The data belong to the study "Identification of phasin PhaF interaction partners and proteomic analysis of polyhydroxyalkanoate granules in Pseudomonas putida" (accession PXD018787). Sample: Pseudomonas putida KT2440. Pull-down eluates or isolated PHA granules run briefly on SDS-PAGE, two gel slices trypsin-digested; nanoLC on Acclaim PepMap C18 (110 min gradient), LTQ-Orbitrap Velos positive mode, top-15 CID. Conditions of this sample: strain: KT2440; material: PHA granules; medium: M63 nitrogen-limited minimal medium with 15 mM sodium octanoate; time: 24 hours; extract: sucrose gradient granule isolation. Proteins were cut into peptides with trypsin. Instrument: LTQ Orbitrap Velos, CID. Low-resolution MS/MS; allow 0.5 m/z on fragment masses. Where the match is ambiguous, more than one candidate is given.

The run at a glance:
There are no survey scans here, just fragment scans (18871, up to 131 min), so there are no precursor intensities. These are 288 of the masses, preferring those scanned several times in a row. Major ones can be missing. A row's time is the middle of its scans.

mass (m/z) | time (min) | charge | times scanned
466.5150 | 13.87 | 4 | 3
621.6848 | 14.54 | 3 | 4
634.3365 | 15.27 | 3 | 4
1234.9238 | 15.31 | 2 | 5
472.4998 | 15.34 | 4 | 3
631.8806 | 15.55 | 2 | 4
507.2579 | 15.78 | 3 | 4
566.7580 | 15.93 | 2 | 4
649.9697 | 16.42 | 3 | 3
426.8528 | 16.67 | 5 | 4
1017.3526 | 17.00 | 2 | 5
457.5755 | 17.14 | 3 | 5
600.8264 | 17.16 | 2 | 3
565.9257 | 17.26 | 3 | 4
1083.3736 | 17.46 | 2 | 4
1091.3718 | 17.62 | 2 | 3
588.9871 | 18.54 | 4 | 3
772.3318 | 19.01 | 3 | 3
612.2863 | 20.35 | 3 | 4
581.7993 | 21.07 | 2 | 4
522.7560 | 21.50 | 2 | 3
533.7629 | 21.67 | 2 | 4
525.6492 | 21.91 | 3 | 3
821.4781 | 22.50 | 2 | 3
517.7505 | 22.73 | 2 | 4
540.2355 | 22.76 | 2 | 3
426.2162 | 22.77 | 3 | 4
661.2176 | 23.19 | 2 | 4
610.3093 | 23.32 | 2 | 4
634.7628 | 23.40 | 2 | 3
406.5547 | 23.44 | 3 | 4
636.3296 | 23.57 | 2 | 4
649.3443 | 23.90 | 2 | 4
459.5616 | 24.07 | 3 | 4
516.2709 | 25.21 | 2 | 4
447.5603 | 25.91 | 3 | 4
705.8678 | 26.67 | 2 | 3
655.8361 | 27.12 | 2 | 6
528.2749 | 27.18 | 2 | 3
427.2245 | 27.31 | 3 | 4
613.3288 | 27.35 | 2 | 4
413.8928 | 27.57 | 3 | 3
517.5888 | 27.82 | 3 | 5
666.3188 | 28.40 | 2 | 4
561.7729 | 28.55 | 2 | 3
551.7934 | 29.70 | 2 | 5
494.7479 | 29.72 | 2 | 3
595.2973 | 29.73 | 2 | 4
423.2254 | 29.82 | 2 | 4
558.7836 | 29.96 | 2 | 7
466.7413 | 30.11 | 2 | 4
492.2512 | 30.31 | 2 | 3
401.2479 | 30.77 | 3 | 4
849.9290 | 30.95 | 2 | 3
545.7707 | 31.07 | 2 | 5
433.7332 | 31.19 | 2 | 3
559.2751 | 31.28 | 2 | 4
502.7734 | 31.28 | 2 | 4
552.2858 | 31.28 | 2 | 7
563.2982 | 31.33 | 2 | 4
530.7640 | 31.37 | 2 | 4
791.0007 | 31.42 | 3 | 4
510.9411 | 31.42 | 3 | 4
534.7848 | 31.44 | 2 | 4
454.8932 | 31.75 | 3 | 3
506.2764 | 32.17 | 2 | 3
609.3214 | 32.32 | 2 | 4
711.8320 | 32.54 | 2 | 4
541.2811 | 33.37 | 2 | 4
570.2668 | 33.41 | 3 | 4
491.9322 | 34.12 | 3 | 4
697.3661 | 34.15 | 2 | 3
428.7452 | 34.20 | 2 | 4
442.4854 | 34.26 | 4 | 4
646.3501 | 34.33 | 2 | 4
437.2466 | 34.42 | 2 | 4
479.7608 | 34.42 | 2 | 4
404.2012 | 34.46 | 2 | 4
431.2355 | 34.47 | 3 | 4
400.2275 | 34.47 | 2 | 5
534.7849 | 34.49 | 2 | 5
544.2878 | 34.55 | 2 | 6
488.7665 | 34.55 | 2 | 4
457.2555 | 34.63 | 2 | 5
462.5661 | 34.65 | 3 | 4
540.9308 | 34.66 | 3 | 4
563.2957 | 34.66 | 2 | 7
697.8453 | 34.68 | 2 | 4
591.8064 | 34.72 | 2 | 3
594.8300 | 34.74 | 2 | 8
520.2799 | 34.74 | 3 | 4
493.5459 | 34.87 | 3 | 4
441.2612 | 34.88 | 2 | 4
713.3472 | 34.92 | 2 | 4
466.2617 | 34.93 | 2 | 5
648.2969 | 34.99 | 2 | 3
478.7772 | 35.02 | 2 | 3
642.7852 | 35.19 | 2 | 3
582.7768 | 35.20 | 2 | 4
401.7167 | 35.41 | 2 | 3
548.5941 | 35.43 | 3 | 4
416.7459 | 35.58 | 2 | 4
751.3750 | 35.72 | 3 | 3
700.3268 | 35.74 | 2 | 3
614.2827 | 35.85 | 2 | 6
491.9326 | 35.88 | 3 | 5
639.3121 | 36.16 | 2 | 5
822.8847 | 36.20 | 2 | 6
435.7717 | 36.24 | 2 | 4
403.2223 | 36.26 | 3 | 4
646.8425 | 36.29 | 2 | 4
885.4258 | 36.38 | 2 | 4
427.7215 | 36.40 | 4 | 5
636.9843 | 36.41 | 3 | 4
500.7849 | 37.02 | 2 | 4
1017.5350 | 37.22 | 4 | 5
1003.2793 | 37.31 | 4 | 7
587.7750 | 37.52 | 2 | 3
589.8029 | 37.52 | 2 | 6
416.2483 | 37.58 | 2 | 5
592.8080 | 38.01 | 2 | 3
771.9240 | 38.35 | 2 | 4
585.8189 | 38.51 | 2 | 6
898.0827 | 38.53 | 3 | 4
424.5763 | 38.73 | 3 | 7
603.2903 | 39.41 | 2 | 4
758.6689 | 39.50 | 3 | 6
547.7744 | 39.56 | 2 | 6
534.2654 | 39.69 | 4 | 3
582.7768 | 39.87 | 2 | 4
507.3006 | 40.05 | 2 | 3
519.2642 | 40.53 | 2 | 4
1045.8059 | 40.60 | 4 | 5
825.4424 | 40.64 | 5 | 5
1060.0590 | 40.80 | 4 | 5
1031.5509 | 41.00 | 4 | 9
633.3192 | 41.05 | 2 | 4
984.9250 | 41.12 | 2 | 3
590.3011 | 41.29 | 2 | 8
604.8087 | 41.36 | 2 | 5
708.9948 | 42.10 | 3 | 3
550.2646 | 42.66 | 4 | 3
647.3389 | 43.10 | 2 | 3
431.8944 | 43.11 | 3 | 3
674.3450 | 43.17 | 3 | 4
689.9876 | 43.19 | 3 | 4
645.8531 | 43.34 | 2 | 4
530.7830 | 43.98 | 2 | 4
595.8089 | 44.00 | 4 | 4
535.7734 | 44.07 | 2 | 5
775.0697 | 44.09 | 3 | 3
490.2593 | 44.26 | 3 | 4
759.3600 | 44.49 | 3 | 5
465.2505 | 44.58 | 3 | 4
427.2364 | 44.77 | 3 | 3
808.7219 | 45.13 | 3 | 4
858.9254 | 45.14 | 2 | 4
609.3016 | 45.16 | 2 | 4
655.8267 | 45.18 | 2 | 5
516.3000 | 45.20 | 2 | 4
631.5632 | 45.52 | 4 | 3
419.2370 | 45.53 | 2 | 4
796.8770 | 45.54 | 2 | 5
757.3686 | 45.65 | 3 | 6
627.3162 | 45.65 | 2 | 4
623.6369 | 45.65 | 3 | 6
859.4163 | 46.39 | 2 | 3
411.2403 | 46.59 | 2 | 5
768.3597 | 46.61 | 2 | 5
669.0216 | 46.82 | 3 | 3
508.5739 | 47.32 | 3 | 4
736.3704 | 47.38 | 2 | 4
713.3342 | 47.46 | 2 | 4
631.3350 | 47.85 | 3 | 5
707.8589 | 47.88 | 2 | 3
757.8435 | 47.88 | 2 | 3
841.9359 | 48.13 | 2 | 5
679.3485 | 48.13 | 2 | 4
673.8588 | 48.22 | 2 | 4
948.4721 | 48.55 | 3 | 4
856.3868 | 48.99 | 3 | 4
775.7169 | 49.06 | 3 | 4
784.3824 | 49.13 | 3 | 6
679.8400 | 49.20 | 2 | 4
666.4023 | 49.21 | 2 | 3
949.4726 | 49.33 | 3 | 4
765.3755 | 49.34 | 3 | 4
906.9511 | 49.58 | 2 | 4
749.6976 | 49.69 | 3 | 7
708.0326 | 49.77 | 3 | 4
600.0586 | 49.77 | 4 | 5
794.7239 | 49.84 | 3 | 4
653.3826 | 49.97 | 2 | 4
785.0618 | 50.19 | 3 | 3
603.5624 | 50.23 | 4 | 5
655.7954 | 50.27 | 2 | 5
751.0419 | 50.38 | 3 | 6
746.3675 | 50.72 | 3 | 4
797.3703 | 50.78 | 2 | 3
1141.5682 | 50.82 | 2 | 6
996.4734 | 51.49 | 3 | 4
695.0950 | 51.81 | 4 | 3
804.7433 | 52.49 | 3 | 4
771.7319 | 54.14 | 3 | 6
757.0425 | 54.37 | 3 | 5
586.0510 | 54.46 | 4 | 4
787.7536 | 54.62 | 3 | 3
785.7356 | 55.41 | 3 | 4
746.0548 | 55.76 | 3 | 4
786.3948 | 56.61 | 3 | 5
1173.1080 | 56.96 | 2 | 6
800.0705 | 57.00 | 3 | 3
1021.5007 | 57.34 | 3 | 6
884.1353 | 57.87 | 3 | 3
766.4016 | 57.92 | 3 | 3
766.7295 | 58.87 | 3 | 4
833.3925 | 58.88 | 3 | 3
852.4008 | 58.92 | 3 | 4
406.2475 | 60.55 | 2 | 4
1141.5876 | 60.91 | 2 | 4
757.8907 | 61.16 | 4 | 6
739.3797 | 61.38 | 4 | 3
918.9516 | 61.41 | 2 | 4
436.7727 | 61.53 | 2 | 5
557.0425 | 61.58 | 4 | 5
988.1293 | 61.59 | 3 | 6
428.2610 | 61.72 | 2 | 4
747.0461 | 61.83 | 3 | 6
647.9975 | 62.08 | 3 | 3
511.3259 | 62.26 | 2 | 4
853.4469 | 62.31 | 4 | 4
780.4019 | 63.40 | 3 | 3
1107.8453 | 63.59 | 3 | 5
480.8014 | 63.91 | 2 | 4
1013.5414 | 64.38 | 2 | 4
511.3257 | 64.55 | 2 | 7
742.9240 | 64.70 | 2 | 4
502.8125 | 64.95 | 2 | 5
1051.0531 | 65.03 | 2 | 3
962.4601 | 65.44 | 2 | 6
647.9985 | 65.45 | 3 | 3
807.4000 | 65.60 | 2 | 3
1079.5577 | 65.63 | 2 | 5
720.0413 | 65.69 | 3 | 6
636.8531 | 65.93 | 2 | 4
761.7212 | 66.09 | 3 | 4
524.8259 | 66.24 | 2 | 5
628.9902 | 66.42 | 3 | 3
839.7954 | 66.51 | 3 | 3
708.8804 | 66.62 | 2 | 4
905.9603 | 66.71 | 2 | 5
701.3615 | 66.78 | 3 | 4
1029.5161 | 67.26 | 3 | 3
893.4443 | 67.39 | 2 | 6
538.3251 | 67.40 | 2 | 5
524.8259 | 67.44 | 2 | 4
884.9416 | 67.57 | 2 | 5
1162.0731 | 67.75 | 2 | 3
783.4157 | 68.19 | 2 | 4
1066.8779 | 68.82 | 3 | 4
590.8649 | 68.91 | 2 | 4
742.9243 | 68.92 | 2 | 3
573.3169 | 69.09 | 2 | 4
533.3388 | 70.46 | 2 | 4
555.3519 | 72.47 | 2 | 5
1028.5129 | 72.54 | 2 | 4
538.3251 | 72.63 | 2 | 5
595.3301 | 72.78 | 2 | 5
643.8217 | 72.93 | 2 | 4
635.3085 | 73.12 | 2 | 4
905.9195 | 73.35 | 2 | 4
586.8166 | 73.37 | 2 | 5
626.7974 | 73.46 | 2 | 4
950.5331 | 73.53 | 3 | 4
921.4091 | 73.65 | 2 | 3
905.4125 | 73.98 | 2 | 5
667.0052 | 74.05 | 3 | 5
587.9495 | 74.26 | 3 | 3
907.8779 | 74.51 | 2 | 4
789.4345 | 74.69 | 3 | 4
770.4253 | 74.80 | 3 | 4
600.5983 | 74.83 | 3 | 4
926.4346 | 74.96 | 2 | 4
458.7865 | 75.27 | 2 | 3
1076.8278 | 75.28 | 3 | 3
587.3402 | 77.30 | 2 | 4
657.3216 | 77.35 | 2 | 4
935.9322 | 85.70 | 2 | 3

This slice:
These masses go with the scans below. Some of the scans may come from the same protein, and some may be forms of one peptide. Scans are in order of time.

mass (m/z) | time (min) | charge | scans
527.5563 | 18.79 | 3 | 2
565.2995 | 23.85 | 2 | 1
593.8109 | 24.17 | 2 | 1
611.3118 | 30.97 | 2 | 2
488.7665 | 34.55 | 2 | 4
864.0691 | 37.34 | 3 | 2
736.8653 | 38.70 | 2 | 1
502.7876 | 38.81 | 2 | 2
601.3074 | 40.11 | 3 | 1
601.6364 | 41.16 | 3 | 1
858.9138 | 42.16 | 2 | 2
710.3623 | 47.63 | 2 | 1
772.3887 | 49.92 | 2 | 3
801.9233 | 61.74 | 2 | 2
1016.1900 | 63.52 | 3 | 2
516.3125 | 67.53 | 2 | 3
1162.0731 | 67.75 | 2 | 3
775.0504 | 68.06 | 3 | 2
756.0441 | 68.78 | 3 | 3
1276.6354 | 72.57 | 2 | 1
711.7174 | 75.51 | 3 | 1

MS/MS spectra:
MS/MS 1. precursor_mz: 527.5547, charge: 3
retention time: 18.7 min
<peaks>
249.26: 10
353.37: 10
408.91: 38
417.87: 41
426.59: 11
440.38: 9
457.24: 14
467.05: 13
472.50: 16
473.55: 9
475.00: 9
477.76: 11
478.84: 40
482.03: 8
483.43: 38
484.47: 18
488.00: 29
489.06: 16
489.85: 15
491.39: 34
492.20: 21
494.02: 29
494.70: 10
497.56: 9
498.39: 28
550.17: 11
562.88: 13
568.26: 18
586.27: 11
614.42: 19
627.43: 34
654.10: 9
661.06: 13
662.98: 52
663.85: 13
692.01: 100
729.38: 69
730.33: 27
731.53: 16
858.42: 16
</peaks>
Proposed peptides:
  DRVNEDEHEEAHT 0.99
Source protein: Integration host factor subunit beta (ihfB, P0A128)
Peak assignments:
457.24,y4
586.27,y5
426.59,y7++
614.42,b5
729.38,b6
858.42,b7
498.39,b8++
562.88,b9++
627.43,b10++
662.98,b11++
568.26,y5-H2O
353.37,y6-H2O++ or b3-H2O
730.33,b6 iso1

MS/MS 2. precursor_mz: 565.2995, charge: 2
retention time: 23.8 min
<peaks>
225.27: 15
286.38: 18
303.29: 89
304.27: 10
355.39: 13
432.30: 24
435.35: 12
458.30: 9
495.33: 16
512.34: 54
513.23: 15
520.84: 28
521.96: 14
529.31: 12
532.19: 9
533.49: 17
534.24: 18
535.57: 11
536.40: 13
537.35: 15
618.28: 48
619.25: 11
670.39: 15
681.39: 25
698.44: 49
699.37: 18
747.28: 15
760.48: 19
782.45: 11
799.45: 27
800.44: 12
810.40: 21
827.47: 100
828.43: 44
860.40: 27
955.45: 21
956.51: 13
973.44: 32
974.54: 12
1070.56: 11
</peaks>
Proposed peptides:
  RLLEGEEQR 0.99
Peak assignments:
303.29,y2
432.30,y3
618.28,y5
747.28,y6
860.40,y7
973.44,y8
512.34,b4
698.44,b6
827.47,b7
955.45,b8
495.33,b4-NH3
681.39,b6-NH3
810.40,b7-NH3
355.39,a3
670.39,a6
799.45,a7
513.23,b4 iso1
619.25,y5 iso1
699.37,b6 iso1
828.43,b7 iso1
974.54,y8 iso1

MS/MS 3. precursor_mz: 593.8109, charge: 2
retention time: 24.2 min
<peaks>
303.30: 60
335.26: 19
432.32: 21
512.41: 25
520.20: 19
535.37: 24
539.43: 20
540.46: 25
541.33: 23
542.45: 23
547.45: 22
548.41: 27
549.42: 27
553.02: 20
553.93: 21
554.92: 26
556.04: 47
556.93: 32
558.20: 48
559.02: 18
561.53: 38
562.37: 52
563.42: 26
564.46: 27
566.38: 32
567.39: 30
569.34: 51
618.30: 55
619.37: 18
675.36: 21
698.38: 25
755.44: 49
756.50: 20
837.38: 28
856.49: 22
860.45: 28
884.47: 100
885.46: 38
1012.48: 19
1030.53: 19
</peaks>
Proposed peptides:
  RLLEGE(cam)EQR 0.30
  RLLE(cam)GEEQR 0.20
  (cam)-RLLEGEEQR 0.10
Peak assignments, taking the likeliest candidate:
303.30,y2
432.32,y3
618.30,y4
675.36,y5
1030.53,y8
512.41,b4
569.34,b5
755.44,b6
884.47,b7
1012.48,b8
856.49,a7
619.37,y4 iso1
756.50,b6 iso1
885.46,b7 iso1

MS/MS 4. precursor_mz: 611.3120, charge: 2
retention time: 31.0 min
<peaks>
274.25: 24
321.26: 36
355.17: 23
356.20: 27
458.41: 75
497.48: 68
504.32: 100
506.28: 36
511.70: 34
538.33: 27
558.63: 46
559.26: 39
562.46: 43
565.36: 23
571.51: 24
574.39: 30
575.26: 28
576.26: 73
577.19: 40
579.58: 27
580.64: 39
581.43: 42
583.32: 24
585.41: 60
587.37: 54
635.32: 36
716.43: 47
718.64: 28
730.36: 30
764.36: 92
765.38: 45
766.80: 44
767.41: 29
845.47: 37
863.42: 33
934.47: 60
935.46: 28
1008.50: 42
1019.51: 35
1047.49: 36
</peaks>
Proposed peptides:
  (cam)-RYEEEVALR 0.85
Peak assignments:
458.41,y4
587.37,y5
716.43,y6
845.47,y7
1008.50,y8
506.28,b3
635.32,b4
764.36,b5
863.42,b6
934.47,b7
1047.49,b8
765.38,b5 iso1
935.46,b7 iso1

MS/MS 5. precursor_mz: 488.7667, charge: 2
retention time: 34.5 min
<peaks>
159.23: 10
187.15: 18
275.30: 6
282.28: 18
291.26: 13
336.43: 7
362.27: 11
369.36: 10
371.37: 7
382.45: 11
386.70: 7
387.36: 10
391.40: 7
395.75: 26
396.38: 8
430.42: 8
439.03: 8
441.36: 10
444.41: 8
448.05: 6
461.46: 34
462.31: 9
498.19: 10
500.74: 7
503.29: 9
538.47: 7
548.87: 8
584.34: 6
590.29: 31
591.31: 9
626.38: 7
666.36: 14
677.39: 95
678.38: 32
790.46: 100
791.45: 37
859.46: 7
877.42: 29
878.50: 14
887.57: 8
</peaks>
Proposed peptides:
  VSLSEVAGSK 0.99
Source protein: Lipid-binding START domain protein (Pput_1659, A5W105)
Peak assignments:
291.26,y3
362.27,y4
461.46,y5
590.29,y6
677.39,y7
790.46,y8
395.75,y8++
877.42,y9
187.15,b2
387.36,b4
444.41,y5-NH3
859.46,y9-H2O
430.42,y9-H2O++
282.28,b3-H2O
369.36,b4-H2O
498.19,b5-H2O
159.23,a2
462.31,y5 iso1
591.31,y6 iso1
678.38,y7 iso1
791.45,y8 iso1
878.50,y9 iso1

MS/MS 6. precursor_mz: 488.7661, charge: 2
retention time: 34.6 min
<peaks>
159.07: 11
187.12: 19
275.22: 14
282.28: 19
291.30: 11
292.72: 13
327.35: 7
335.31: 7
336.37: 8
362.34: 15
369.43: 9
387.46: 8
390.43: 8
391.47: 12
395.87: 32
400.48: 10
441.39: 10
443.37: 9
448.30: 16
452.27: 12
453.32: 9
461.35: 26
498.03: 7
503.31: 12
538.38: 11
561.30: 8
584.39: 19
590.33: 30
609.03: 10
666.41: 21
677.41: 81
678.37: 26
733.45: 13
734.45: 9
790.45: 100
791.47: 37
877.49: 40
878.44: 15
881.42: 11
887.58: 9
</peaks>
The same precursor as scan 5 and at about the same time. Recurring here: that scan's y3, y4, y5, y6, y7, y8, y8++ and y9.
Proposed peptides:
  VSLSEVAGSK 0.99
Source protein: Lipid-binding START domain protein (Pput_1659, A5W105)
Peak assignments:
291.30,y3
362.34,y4
461.35,y5
590.33,y6
677.41,y7
790.45,y8
395.87,y8++
877.49,y9
187.12,b2
282.28,b3-H2O
159.07,a2
678.37,y7 iso1
791.47,y8 iso1
878.44,y9 iso1

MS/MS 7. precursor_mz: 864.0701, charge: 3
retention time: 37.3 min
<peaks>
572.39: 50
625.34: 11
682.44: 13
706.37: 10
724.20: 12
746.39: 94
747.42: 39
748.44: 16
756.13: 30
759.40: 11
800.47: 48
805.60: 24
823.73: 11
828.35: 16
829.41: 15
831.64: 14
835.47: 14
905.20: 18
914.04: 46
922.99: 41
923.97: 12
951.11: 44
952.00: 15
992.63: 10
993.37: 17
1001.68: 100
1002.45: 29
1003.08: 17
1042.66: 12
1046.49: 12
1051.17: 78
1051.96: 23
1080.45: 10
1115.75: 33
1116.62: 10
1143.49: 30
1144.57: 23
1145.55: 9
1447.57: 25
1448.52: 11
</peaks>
Proposed peptides:
  GDSTEVTYQVHTEPGGSVPAM(ox)VANK 0.90
Source protein: Lipid-binding START domain protein (Pput_1659, A5W105)
Peak assignments:
746.39,y7
1046.49,y11
1143.49,y12
572.39,y12++
756.13,y15++
805.60,y16++
951.11,y18++
1001.68,y19++
1051.17,y20++
1115.75,y21++
1447.57,b13
724.20,b13++
922.99,b18++
828.35,y8-NH3
992.63,y19-H2O++
914.04,b18-H2O++
1080.45,b10 or b21++
747.42,y7 iso1
1144.57,y12 iso1
1448.52,b13 iso1

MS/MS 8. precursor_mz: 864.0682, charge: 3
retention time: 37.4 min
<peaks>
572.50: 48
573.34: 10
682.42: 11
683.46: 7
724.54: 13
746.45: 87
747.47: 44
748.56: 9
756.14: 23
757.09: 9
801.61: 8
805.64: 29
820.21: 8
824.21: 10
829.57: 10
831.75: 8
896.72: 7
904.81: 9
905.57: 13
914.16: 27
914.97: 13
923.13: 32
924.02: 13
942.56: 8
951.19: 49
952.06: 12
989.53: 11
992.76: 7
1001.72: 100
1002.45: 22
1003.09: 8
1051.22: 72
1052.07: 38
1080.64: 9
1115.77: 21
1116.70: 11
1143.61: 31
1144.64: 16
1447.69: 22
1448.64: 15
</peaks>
The same precursor as scan 7 and at about the same time. Recurring here: that scan's y12, y12++, y15++, y16++, y18++, y19++, y20++ and y21++.
Proposed peptides:
  GDSTEVTYQVHTEPGGSVPAM(ox)VANK 0.90
Source protein: Lipid-binding START domain protein (Pput_1659, A5W105)
Peak assignments:
746.45,y7
989.53,y10
1143.61,y12
572.50,y12++
756.14,y15++
805.64,y16++
951.19,y18++
1001.72,y19++
1051.22,y20++
1115.77,y21++
1447.69,b13
724.54,b13++
801.61,b15++
923.13,b18++
992.76,y19-H2O++
914.16,b18-H2O++
1080.64,b21++ or b10
747.47,y7 iso1
1144.64,y12 iso1
1448.64,b13 iso1

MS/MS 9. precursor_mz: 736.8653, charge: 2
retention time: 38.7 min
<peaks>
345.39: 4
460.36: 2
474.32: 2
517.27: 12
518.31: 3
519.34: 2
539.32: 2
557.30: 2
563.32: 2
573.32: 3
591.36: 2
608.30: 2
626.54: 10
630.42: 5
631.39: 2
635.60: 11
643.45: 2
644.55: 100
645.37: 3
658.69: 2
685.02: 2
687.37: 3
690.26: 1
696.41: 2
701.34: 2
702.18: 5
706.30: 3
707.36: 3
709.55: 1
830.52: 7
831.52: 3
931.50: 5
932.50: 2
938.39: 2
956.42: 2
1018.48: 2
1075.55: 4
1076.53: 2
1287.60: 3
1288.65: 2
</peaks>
Proposed peptides:
  ANPDGSTVTIGDVAR 0.99
Source protein: Efflux pump membrane transporter (mexB, Q88HA4)
Peak assignments:
345.39,y3
460.36,y4
517.27,y5
630.42,y6
830.52,y8
931.50,y9
1075.55,y11
1287.60,y13
644.55,y13++
701.34,y14++
956.42,b10
635.60,y13-H2O++
518.31,y5 iso1
631.39,y6 iso1
831.52,y8 iso1
932.50,y9 iso1
1076.53,y11 iso1
1288.65,y13 iso1

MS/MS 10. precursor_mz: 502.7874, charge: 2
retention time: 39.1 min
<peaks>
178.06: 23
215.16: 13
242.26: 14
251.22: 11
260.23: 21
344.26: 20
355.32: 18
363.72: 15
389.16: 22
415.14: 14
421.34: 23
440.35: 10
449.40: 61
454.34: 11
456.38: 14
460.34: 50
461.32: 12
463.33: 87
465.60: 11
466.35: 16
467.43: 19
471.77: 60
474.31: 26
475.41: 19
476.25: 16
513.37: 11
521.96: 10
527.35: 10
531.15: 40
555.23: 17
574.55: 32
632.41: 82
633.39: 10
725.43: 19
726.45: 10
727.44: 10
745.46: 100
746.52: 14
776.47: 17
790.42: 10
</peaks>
Proposed peptides:
  (cam)-TTLTAALTR 0.65
Source protein: Elongation factor Tu-B (tufB, Q88QN7) (or a close relative), if the peptide is right
Peak assignments:
389.16,y3
460.34,y4
632.41,y6
745.46,y7
260.23,b2
474.31,b4
513.37,y5-H2O
355.32,b3-H2O
456.38,b4-H2O
527.35,b5-H2O
461.32,y4 iso1
633.39,y6 iso1
746.52,y7 iso1

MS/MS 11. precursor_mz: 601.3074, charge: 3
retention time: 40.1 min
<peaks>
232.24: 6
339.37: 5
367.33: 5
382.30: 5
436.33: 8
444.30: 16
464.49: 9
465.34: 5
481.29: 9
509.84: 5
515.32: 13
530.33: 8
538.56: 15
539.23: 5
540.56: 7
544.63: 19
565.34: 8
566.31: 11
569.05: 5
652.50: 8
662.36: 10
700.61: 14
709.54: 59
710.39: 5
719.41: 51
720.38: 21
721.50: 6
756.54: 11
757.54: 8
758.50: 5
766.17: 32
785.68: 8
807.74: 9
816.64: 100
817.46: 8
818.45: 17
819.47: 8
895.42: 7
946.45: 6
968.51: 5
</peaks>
Proposed peptides:
  GITINTAHVEYNSNIR 0.99
Source protein: Elongation factor Tu-B (tufB, Q88QN7)
Peak assignments:
895.42,y7
566.31,y9++
652.50,y11++
709.54,y12++
816.64,y14++
544.63,y14+++
367.33,b4-H2O
481.29,b5-H2O
509.84,b10-H2O++
700.61,y12-H2O++ or b13++
766.17,y13++ or y6

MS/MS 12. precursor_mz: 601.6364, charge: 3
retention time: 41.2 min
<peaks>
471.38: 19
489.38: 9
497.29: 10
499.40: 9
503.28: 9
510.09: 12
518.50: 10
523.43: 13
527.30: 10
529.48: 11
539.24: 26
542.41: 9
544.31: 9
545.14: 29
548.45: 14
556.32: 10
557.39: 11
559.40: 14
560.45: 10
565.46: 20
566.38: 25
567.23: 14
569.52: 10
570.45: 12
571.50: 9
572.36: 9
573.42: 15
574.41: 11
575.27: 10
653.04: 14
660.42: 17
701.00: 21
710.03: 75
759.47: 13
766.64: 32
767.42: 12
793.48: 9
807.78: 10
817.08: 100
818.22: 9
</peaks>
Proposed peptides:
  GITINTAHVEYN(deam)SNIR 0.85
  GITINTAHVEYNSN(deam)IR 0.05
Source protein: Elongation factor Tu-B (tufB, Q88QN7)
Peak assignments, taking the likeliest candidate:
489.38,y4
653.04,y11++
710.03,y12++
766.64,y13++
817.08,y14++
499.40,b5

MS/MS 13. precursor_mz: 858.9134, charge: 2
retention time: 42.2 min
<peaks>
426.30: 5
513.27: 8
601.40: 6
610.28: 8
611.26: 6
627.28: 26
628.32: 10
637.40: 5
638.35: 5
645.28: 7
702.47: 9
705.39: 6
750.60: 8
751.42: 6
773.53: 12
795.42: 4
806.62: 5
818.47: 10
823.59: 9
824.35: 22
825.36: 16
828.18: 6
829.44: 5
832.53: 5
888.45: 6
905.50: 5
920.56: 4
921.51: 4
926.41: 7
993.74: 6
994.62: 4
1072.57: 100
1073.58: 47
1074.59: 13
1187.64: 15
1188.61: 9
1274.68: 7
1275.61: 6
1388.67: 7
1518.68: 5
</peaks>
Proposed peptides:
  QAENSDPSDATLEVIK 0.99
Source protein: Aminoglycoside phosphotransferase domain-containing protein (PP_4684, Q88DY4)
Peak assignments:
601.40,y5
702.47,y6
773.53,y7
888.45,y8
1072.57,y10
1187.64,y11
1274.68,y12
1388.67,y13
645.28,b6
829.44,b8
426.30,b4-NH3
513.27,b5-NH3
627.28,b6-H2O
926.41,b9-H2O
1073.58,y10 iso1
1188.61,y11 iso1
1275.61,y12 iso1

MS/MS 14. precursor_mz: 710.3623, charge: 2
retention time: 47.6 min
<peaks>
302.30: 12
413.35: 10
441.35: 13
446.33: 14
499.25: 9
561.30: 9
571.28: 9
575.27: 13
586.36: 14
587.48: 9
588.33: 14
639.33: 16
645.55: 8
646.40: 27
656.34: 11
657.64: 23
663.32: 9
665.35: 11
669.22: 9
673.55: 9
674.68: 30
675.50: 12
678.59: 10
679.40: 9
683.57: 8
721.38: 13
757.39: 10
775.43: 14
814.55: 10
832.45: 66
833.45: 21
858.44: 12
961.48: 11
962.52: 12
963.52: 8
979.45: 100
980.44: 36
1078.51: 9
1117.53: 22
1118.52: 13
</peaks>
Proposed peptides:
  LNNVFGEAEGTIR 0.99
Source protein: Flavohemoglobin expression-modulating QEGLA motif protein (PP_1499, Q88MS0)
Peak assignments:
446.33,y4
575.27,y5
646.40,y6
775.43,y7
832.45,y8
979.45,y9
1078.51,y10
441.35,b4
588.33,b5
961.48,y9-H2O
962.52,y9-NH3
571.28,b5-NH3
413.35,a4
757.39,b7-NH3 or y7-H2O
833.45,y8 iso1
963.52,y9-NH3 iso1
980.44,y9 iso1

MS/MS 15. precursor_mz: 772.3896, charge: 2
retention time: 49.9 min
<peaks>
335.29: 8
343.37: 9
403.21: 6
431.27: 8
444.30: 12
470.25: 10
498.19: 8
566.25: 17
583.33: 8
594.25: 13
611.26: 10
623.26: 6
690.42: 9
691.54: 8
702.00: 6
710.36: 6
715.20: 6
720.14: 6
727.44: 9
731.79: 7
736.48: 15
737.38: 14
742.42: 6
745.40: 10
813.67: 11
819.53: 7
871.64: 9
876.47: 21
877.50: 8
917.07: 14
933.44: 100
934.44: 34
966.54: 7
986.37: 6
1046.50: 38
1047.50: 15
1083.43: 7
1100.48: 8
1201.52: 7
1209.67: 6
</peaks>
Proposed peptides:
  YGNYIGGEFVTPVK 0.99
Source protein: Aldehyde dehydrogenase (aldB-I, Q88QE9)
Peak assignments:
343.37,y3
444.30,y4
690.42,y6
819.53,y7
876.47,y8
933.44,y9
1046.50,y10
1209.67,y11
335.29,b3
498.19,b4
611.26,b5
1100.48,b10
1201.52,b11
594.25,b5-NH3
1083.43,b10-NH3
470.25,a4
583.33,a5
877.50,y8 iso1
934.44,y9 iso1
1047.50,y10 iso1

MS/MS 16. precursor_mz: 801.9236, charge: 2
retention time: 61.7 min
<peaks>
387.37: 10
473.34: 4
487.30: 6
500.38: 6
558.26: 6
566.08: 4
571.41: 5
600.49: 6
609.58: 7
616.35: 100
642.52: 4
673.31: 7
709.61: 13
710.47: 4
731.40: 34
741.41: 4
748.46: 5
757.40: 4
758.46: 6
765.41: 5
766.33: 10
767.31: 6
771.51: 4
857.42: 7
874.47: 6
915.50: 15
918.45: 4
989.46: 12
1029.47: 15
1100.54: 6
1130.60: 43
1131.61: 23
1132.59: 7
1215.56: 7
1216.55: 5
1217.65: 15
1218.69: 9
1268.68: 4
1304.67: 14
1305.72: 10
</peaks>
Proposed peptides:
  GQLSSPDEFAAIVLR 0.99
Source protein: Efflux pump membrane transporter (mexB, Q88HA4)
Peak assignments:
387.37,y3
500.38,y4
571.41,y5
642.52,y6
918.45,y8
1130.60,y10
1217.65,y11
1304.67,y12
709.61,y13++
473.34,b5
1216.55,b12
771.51,y7-H2O
1131.61,y10 iso1
1218.69,y11 iso1
1305.72,y12 iso1

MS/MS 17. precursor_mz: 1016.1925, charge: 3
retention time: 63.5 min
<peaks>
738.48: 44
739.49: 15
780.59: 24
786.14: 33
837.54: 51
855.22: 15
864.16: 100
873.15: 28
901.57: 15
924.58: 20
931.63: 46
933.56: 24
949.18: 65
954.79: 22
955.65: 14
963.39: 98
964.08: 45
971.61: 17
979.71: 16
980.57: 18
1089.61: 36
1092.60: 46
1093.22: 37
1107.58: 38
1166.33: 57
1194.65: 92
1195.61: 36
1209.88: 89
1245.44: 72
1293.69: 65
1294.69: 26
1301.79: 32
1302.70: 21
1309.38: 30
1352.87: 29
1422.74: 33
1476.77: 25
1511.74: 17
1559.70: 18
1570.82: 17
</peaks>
Proposed peptides: none found

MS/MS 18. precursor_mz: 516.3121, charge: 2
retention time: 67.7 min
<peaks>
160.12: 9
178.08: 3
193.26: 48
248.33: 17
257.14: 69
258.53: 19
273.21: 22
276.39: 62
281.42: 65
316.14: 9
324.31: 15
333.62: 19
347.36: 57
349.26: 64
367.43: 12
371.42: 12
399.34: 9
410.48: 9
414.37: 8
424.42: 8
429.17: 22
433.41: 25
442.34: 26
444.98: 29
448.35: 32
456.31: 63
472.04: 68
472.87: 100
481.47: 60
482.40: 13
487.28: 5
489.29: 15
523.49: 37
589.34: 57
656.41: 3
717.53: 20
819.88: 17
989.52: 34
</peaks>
Proposed peptides: unidentified

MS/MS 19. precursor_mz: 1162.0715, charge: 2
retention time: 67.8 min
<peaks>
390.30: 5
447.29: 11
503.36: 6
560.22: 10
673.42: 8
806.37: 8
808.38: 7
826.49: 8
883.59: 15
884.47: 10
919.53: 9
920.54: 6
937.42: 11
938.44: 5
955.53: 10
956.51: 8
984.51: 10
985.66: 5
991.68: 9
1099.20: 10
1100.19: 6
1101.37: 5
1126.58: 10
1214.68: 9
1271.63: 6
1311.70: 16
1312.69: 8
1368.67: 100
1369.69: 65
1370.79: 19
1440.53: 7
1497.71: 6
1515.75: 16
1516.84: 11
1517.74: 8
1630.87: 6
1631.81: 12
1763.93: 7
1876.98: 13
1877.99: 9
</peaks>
Proposed peptides: unknown

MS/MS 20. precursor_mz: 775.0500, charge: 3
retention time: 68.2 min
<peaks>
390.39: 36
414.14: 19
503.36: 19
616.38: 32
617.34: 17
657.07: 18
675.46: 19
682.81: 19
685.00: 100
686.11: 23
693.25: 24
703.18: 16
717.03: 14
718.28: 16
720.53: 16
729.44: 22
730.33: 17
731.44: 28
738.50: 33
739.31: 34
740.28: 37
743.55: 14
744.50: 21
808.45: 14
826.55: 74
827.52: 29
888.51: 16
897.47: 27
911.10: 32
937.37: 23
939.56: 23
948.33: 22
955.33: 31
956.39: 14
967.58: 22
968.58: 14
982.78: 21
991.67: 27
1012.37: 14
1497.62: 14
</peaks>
Proposed peptides:
  DLLSTYDFPGDD(cam)TPIIIGSAR 0.35
  DLLSTYDFPGD(cam)DTPIIIGSAR 0.35
Source protein: Elongation factor Tu-B (tufB, Q88QN7) (or a close relative), if the peptide is right
Peak assignments, taking the likeliest candidate:
390.39,y4
503.36,y5
616.38,y6
729.44,y7
826.55,y8
685.00,y13++
897.47,y16++
948.33,y17++
991.67,y18++
693.25,b6
808.45,b7
955.33,b8
1497.62,b13
911.10,b16++
967.58,b17++
888.51,y16-H2O++
675.46,b6-H2O
937.37,b8-H2O
740.28,b13-H2O++
617.34,y6 iso1
827.52,y8 iso1
956.39,b8 iso1

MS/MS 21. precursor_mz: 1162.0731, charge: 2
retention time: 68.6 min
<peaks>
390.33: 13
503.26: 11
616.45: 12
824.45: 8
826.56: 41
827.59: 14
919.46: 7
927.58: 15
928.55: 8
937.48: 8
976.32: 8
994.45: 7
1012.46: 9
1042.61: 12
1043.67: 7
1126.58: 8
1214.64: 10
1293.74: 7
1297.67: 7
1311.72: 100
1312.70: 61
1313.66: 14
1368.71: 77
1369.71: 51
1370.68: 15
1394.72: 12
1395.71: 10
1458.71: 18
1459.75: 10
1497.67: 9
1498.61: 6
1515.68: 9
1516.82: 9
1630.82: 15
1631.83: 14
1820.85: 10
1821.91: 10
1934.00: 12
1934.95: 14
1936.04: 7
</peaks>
Proposed peptides:
  DLLSTYD(cam)FPGDDTPIIIGSAR 0.40
  (cam)-DLLSTYDFPGDDTPIIIGSAR 0.20
  D(cam)LLSTYDFPGDDTPIIIGSAR 0.10
Source protein: Elongation factor Tu-B (tufB, Q88QN7) (or a close relative), if the peptide is right
Peak assignments, taking the likeliest candidate:
390.33,y4
503.26,y5
616.45,y6
826.56,y8
927.58,y9
1042.61,y10
1214.64,y12
1311.72,y13
1458.71,y14
1630.82,y15
1012.46,b8
1497.67,b13
1820.85,b16
1934.00,b17
1293.74,y13-H2O
994.45,b8-H2O
827.59,y8 iso1
928.55,y9 iso1
1043.67,y10 iso1
1312.70,y13 iso1
1459.75,y14 iso1
1498.61,b13 iso1
1631.83,y15 iso1
1821.91,b16 iso1
1934.95,b17 iso1

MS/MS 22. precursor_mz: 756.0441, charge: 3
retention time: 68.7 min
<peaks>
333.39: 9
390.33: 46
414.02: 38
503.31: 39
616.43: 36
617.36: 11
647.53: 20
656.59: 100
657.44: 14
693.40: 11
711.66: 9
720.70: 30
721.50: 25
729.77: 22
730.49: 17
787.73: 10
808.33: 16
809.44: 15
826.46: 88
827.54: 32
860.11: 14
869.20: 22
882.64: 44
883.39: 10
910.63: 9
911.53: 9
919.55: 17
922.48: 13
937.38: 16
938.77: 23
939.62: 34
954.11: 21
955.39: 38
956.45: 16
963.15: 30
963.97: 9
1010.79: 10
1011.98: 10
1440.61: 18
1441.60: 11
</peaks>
Proposed peptides:
  DLLSTYDFPGDDTPIIIGSAR 0.99
Source protein: Elongation factor Tu-B (tufB, Q88QN7) (or a close relative)
Peak assignments:
333.39,y3
390.33,y4
503.31,y5
616.43,y6
826.46,y8
414.02,y8++
656.59,y13++
729.77,y14++
787.73,y15++
869.20,y16++
919.55,y17++
963.15,y18++
693.40,b6
808.33,b7
955.39,b8
1440.61,b13
720.70,b13++
882.64,b16++
647.53,y13-H2O++
860.11,y16-H2O++
954.11,y18-H2O++
937.38,b8-H2O
910.63,y9-NH3 or y17-H2O++
1010.79,y19-H2O++ or b19++
617.36,y6 iso1
827.54,y8 iso1
956.45,b8 iso1
1441.60,b13 iso1

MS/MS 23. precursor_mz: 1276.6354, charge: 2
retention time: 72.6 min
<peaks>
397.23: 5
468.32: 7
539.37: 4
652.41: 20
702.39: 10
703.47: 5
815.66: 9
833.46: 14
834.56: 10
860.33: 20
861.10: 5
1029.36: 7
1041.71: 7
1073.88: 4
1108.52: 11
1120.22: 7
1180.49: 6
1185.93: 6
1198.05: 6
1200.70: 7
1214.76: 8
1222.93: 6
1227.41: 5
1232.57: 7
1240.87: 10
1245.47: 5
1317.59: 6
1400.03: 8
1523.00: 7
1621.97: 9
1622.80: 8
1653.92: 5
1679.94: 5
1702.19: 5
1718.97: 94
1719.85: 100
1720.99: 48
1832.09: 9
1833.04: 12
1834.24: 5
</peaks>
Proposed peptides:
  DAIAYSVLPPPIDGLGESTGFEFR isolated at M+1 0.60
Source protein: Efflux pump membrane transporter (mexB, Q88HA4), if the peptide is right
Peak assignments:
1029.36,y9
1621.97,y15
1718.97,y16
860.33,y16++
1832.09,y17
833.46,b8
1523.00,b15
702.39,b7-H2O
815.66,b8-H2O
703.47,b7-H2O iso1
834.56,b8 iso1
1622.80,y15 iso1
1719.85,y16 iso1
1833.04,y17 iso1

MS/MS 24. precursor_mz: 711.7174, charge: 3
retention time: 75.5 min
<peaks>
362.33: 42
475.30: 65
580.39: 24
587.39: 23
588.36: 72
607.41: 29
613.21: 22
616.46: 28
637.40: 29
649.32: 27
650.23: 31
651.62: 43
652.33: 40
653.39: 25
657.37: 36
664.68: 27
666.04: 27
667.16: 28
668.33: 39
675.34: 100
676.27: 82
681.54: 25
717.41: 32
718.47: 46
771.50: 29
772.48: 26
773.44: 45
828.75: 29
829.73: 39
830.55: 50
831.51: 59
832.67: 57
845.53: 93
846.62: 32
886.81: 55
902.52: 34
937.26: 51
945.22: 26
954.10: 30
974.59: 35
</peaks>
Proposed peptides:
  ILSYLQIAQEEGAELLTGGK 0.99
Source protein: Aldehyde dehydrogenase (aldB-I, Q88QE9)
Peak assignments:
362.33,y4
475.30,y5
588.36,y6
717.41,y7
845.53,y9
974.59,y10
616.46,y12++
954.10,y18++
718.47,b6
831.51,b7
902.52,b8
580.39,b10++
773.44,b14++
886.81,b16++
937.26,b17++
771.50,y8-NH3
607.41,y12-H2O++
945.22,y18-H2O++
846.62,y9 iso1

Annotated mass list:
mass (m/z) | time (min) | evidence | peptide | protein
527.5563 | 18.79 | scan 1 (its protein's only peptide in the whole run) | DRVNEDEHEEAHT | ihfB (rests on one peptide)
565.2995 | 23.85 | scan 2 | RLLEGEEQR | -
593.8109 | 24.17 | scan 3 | RLLEGE(cam)EQR (only a guess) | -
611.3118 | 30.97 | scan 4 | (cam)-RYEEEVALR | -
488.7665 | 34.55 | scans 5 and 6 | VSLSEVAGSK | Lipid-binding START domain protein (A5W105)
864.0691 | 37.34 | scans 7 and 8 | GDSTEVTYQVHTEPGGSVPAM(ox)VANK | Lipid-binding START domain protein (A5W105)
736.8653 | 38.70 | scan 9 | ANPDGSTVTIGDVAR | mexB
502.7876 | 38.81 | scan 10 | (cam)-TTLTAALTR (uncertain) | tufB (or a close relative), if the peptide is right
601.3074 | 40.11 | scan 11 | GITINTAHVEYNSNIR | tufB
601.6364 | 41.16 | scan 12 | GITINTAHVEYN(deam)SNIR (site uncertain) | tufB
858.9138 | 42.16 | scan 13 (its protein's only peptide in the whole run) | QAENSDPSDATLEVIK | Aminoglycoside phosphotransferase domain-containing protein (Q88DY4) (rests on one peptide)
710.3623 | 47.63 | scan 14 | LNNVFGEAEGTIR | Flavohemoglobin expression-modulating QEGLA motif protein (Q88MS0)
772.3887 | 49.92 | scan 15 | YGNYIGGEFVTPVK | aldB-I
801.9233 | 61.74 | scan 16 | GQLSSPDEFAAIVLR | mexB
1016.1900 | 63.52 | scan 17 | unknown | -
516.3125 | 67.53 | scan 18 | unknown | -
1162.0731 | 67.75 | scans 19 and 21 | DLLSTYD(cam)FPGDDTPIIIGSAR (only a guess) | tufB (or a close relative), if the peptide is right
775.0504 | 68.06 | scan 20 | DLLSTYDFPGDD(cam)TPIIIGSAR (only a guess) | tufB (or a close relative), if the peptide is right
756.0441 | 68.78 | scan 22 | DLLSTYDFPGDDTPIIIGSAR | tufB (or a close relative)
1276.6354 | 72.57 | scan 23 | DAIAYSVLPPPIDGLGESTGFEFR isolated at M+1 (uncertain) | mexB, if the peptide is right
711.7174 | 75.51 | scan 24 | ILSYLQIAQEEGAELLTGGK | aldB-I

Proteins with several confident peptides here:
- Scans 5, 6, 7 and 8: 2 peptides of Lipid-binding START domain protein (Pput_1659, A5W105). These scans cover residues 38-47 and 158-182 of its 202 residues.
- Scans 9 and 16: 2 peptides of Efflux pump membrane transporter (mexB, Q88HA4). These scans cover residues 237-266 of its 1042 residues. Scan 23 may belong here too.
- Scans 11, 12 and 22: 2 peptides of Elongation factor Tu-B (tufB, Q88QN7). These scans cover residues 60-75 and 156-176 of its 397 residues. 1 of the peptides could also come from a close relative. Scans 10, 20 and 21 may belong here too.
- Scans 15 and 24: 2 peptides of Aldehyde dehydrogenase (aldB-I, Q88QE9). These scans cover residues 19-32 and 352-371 of its 506 residues.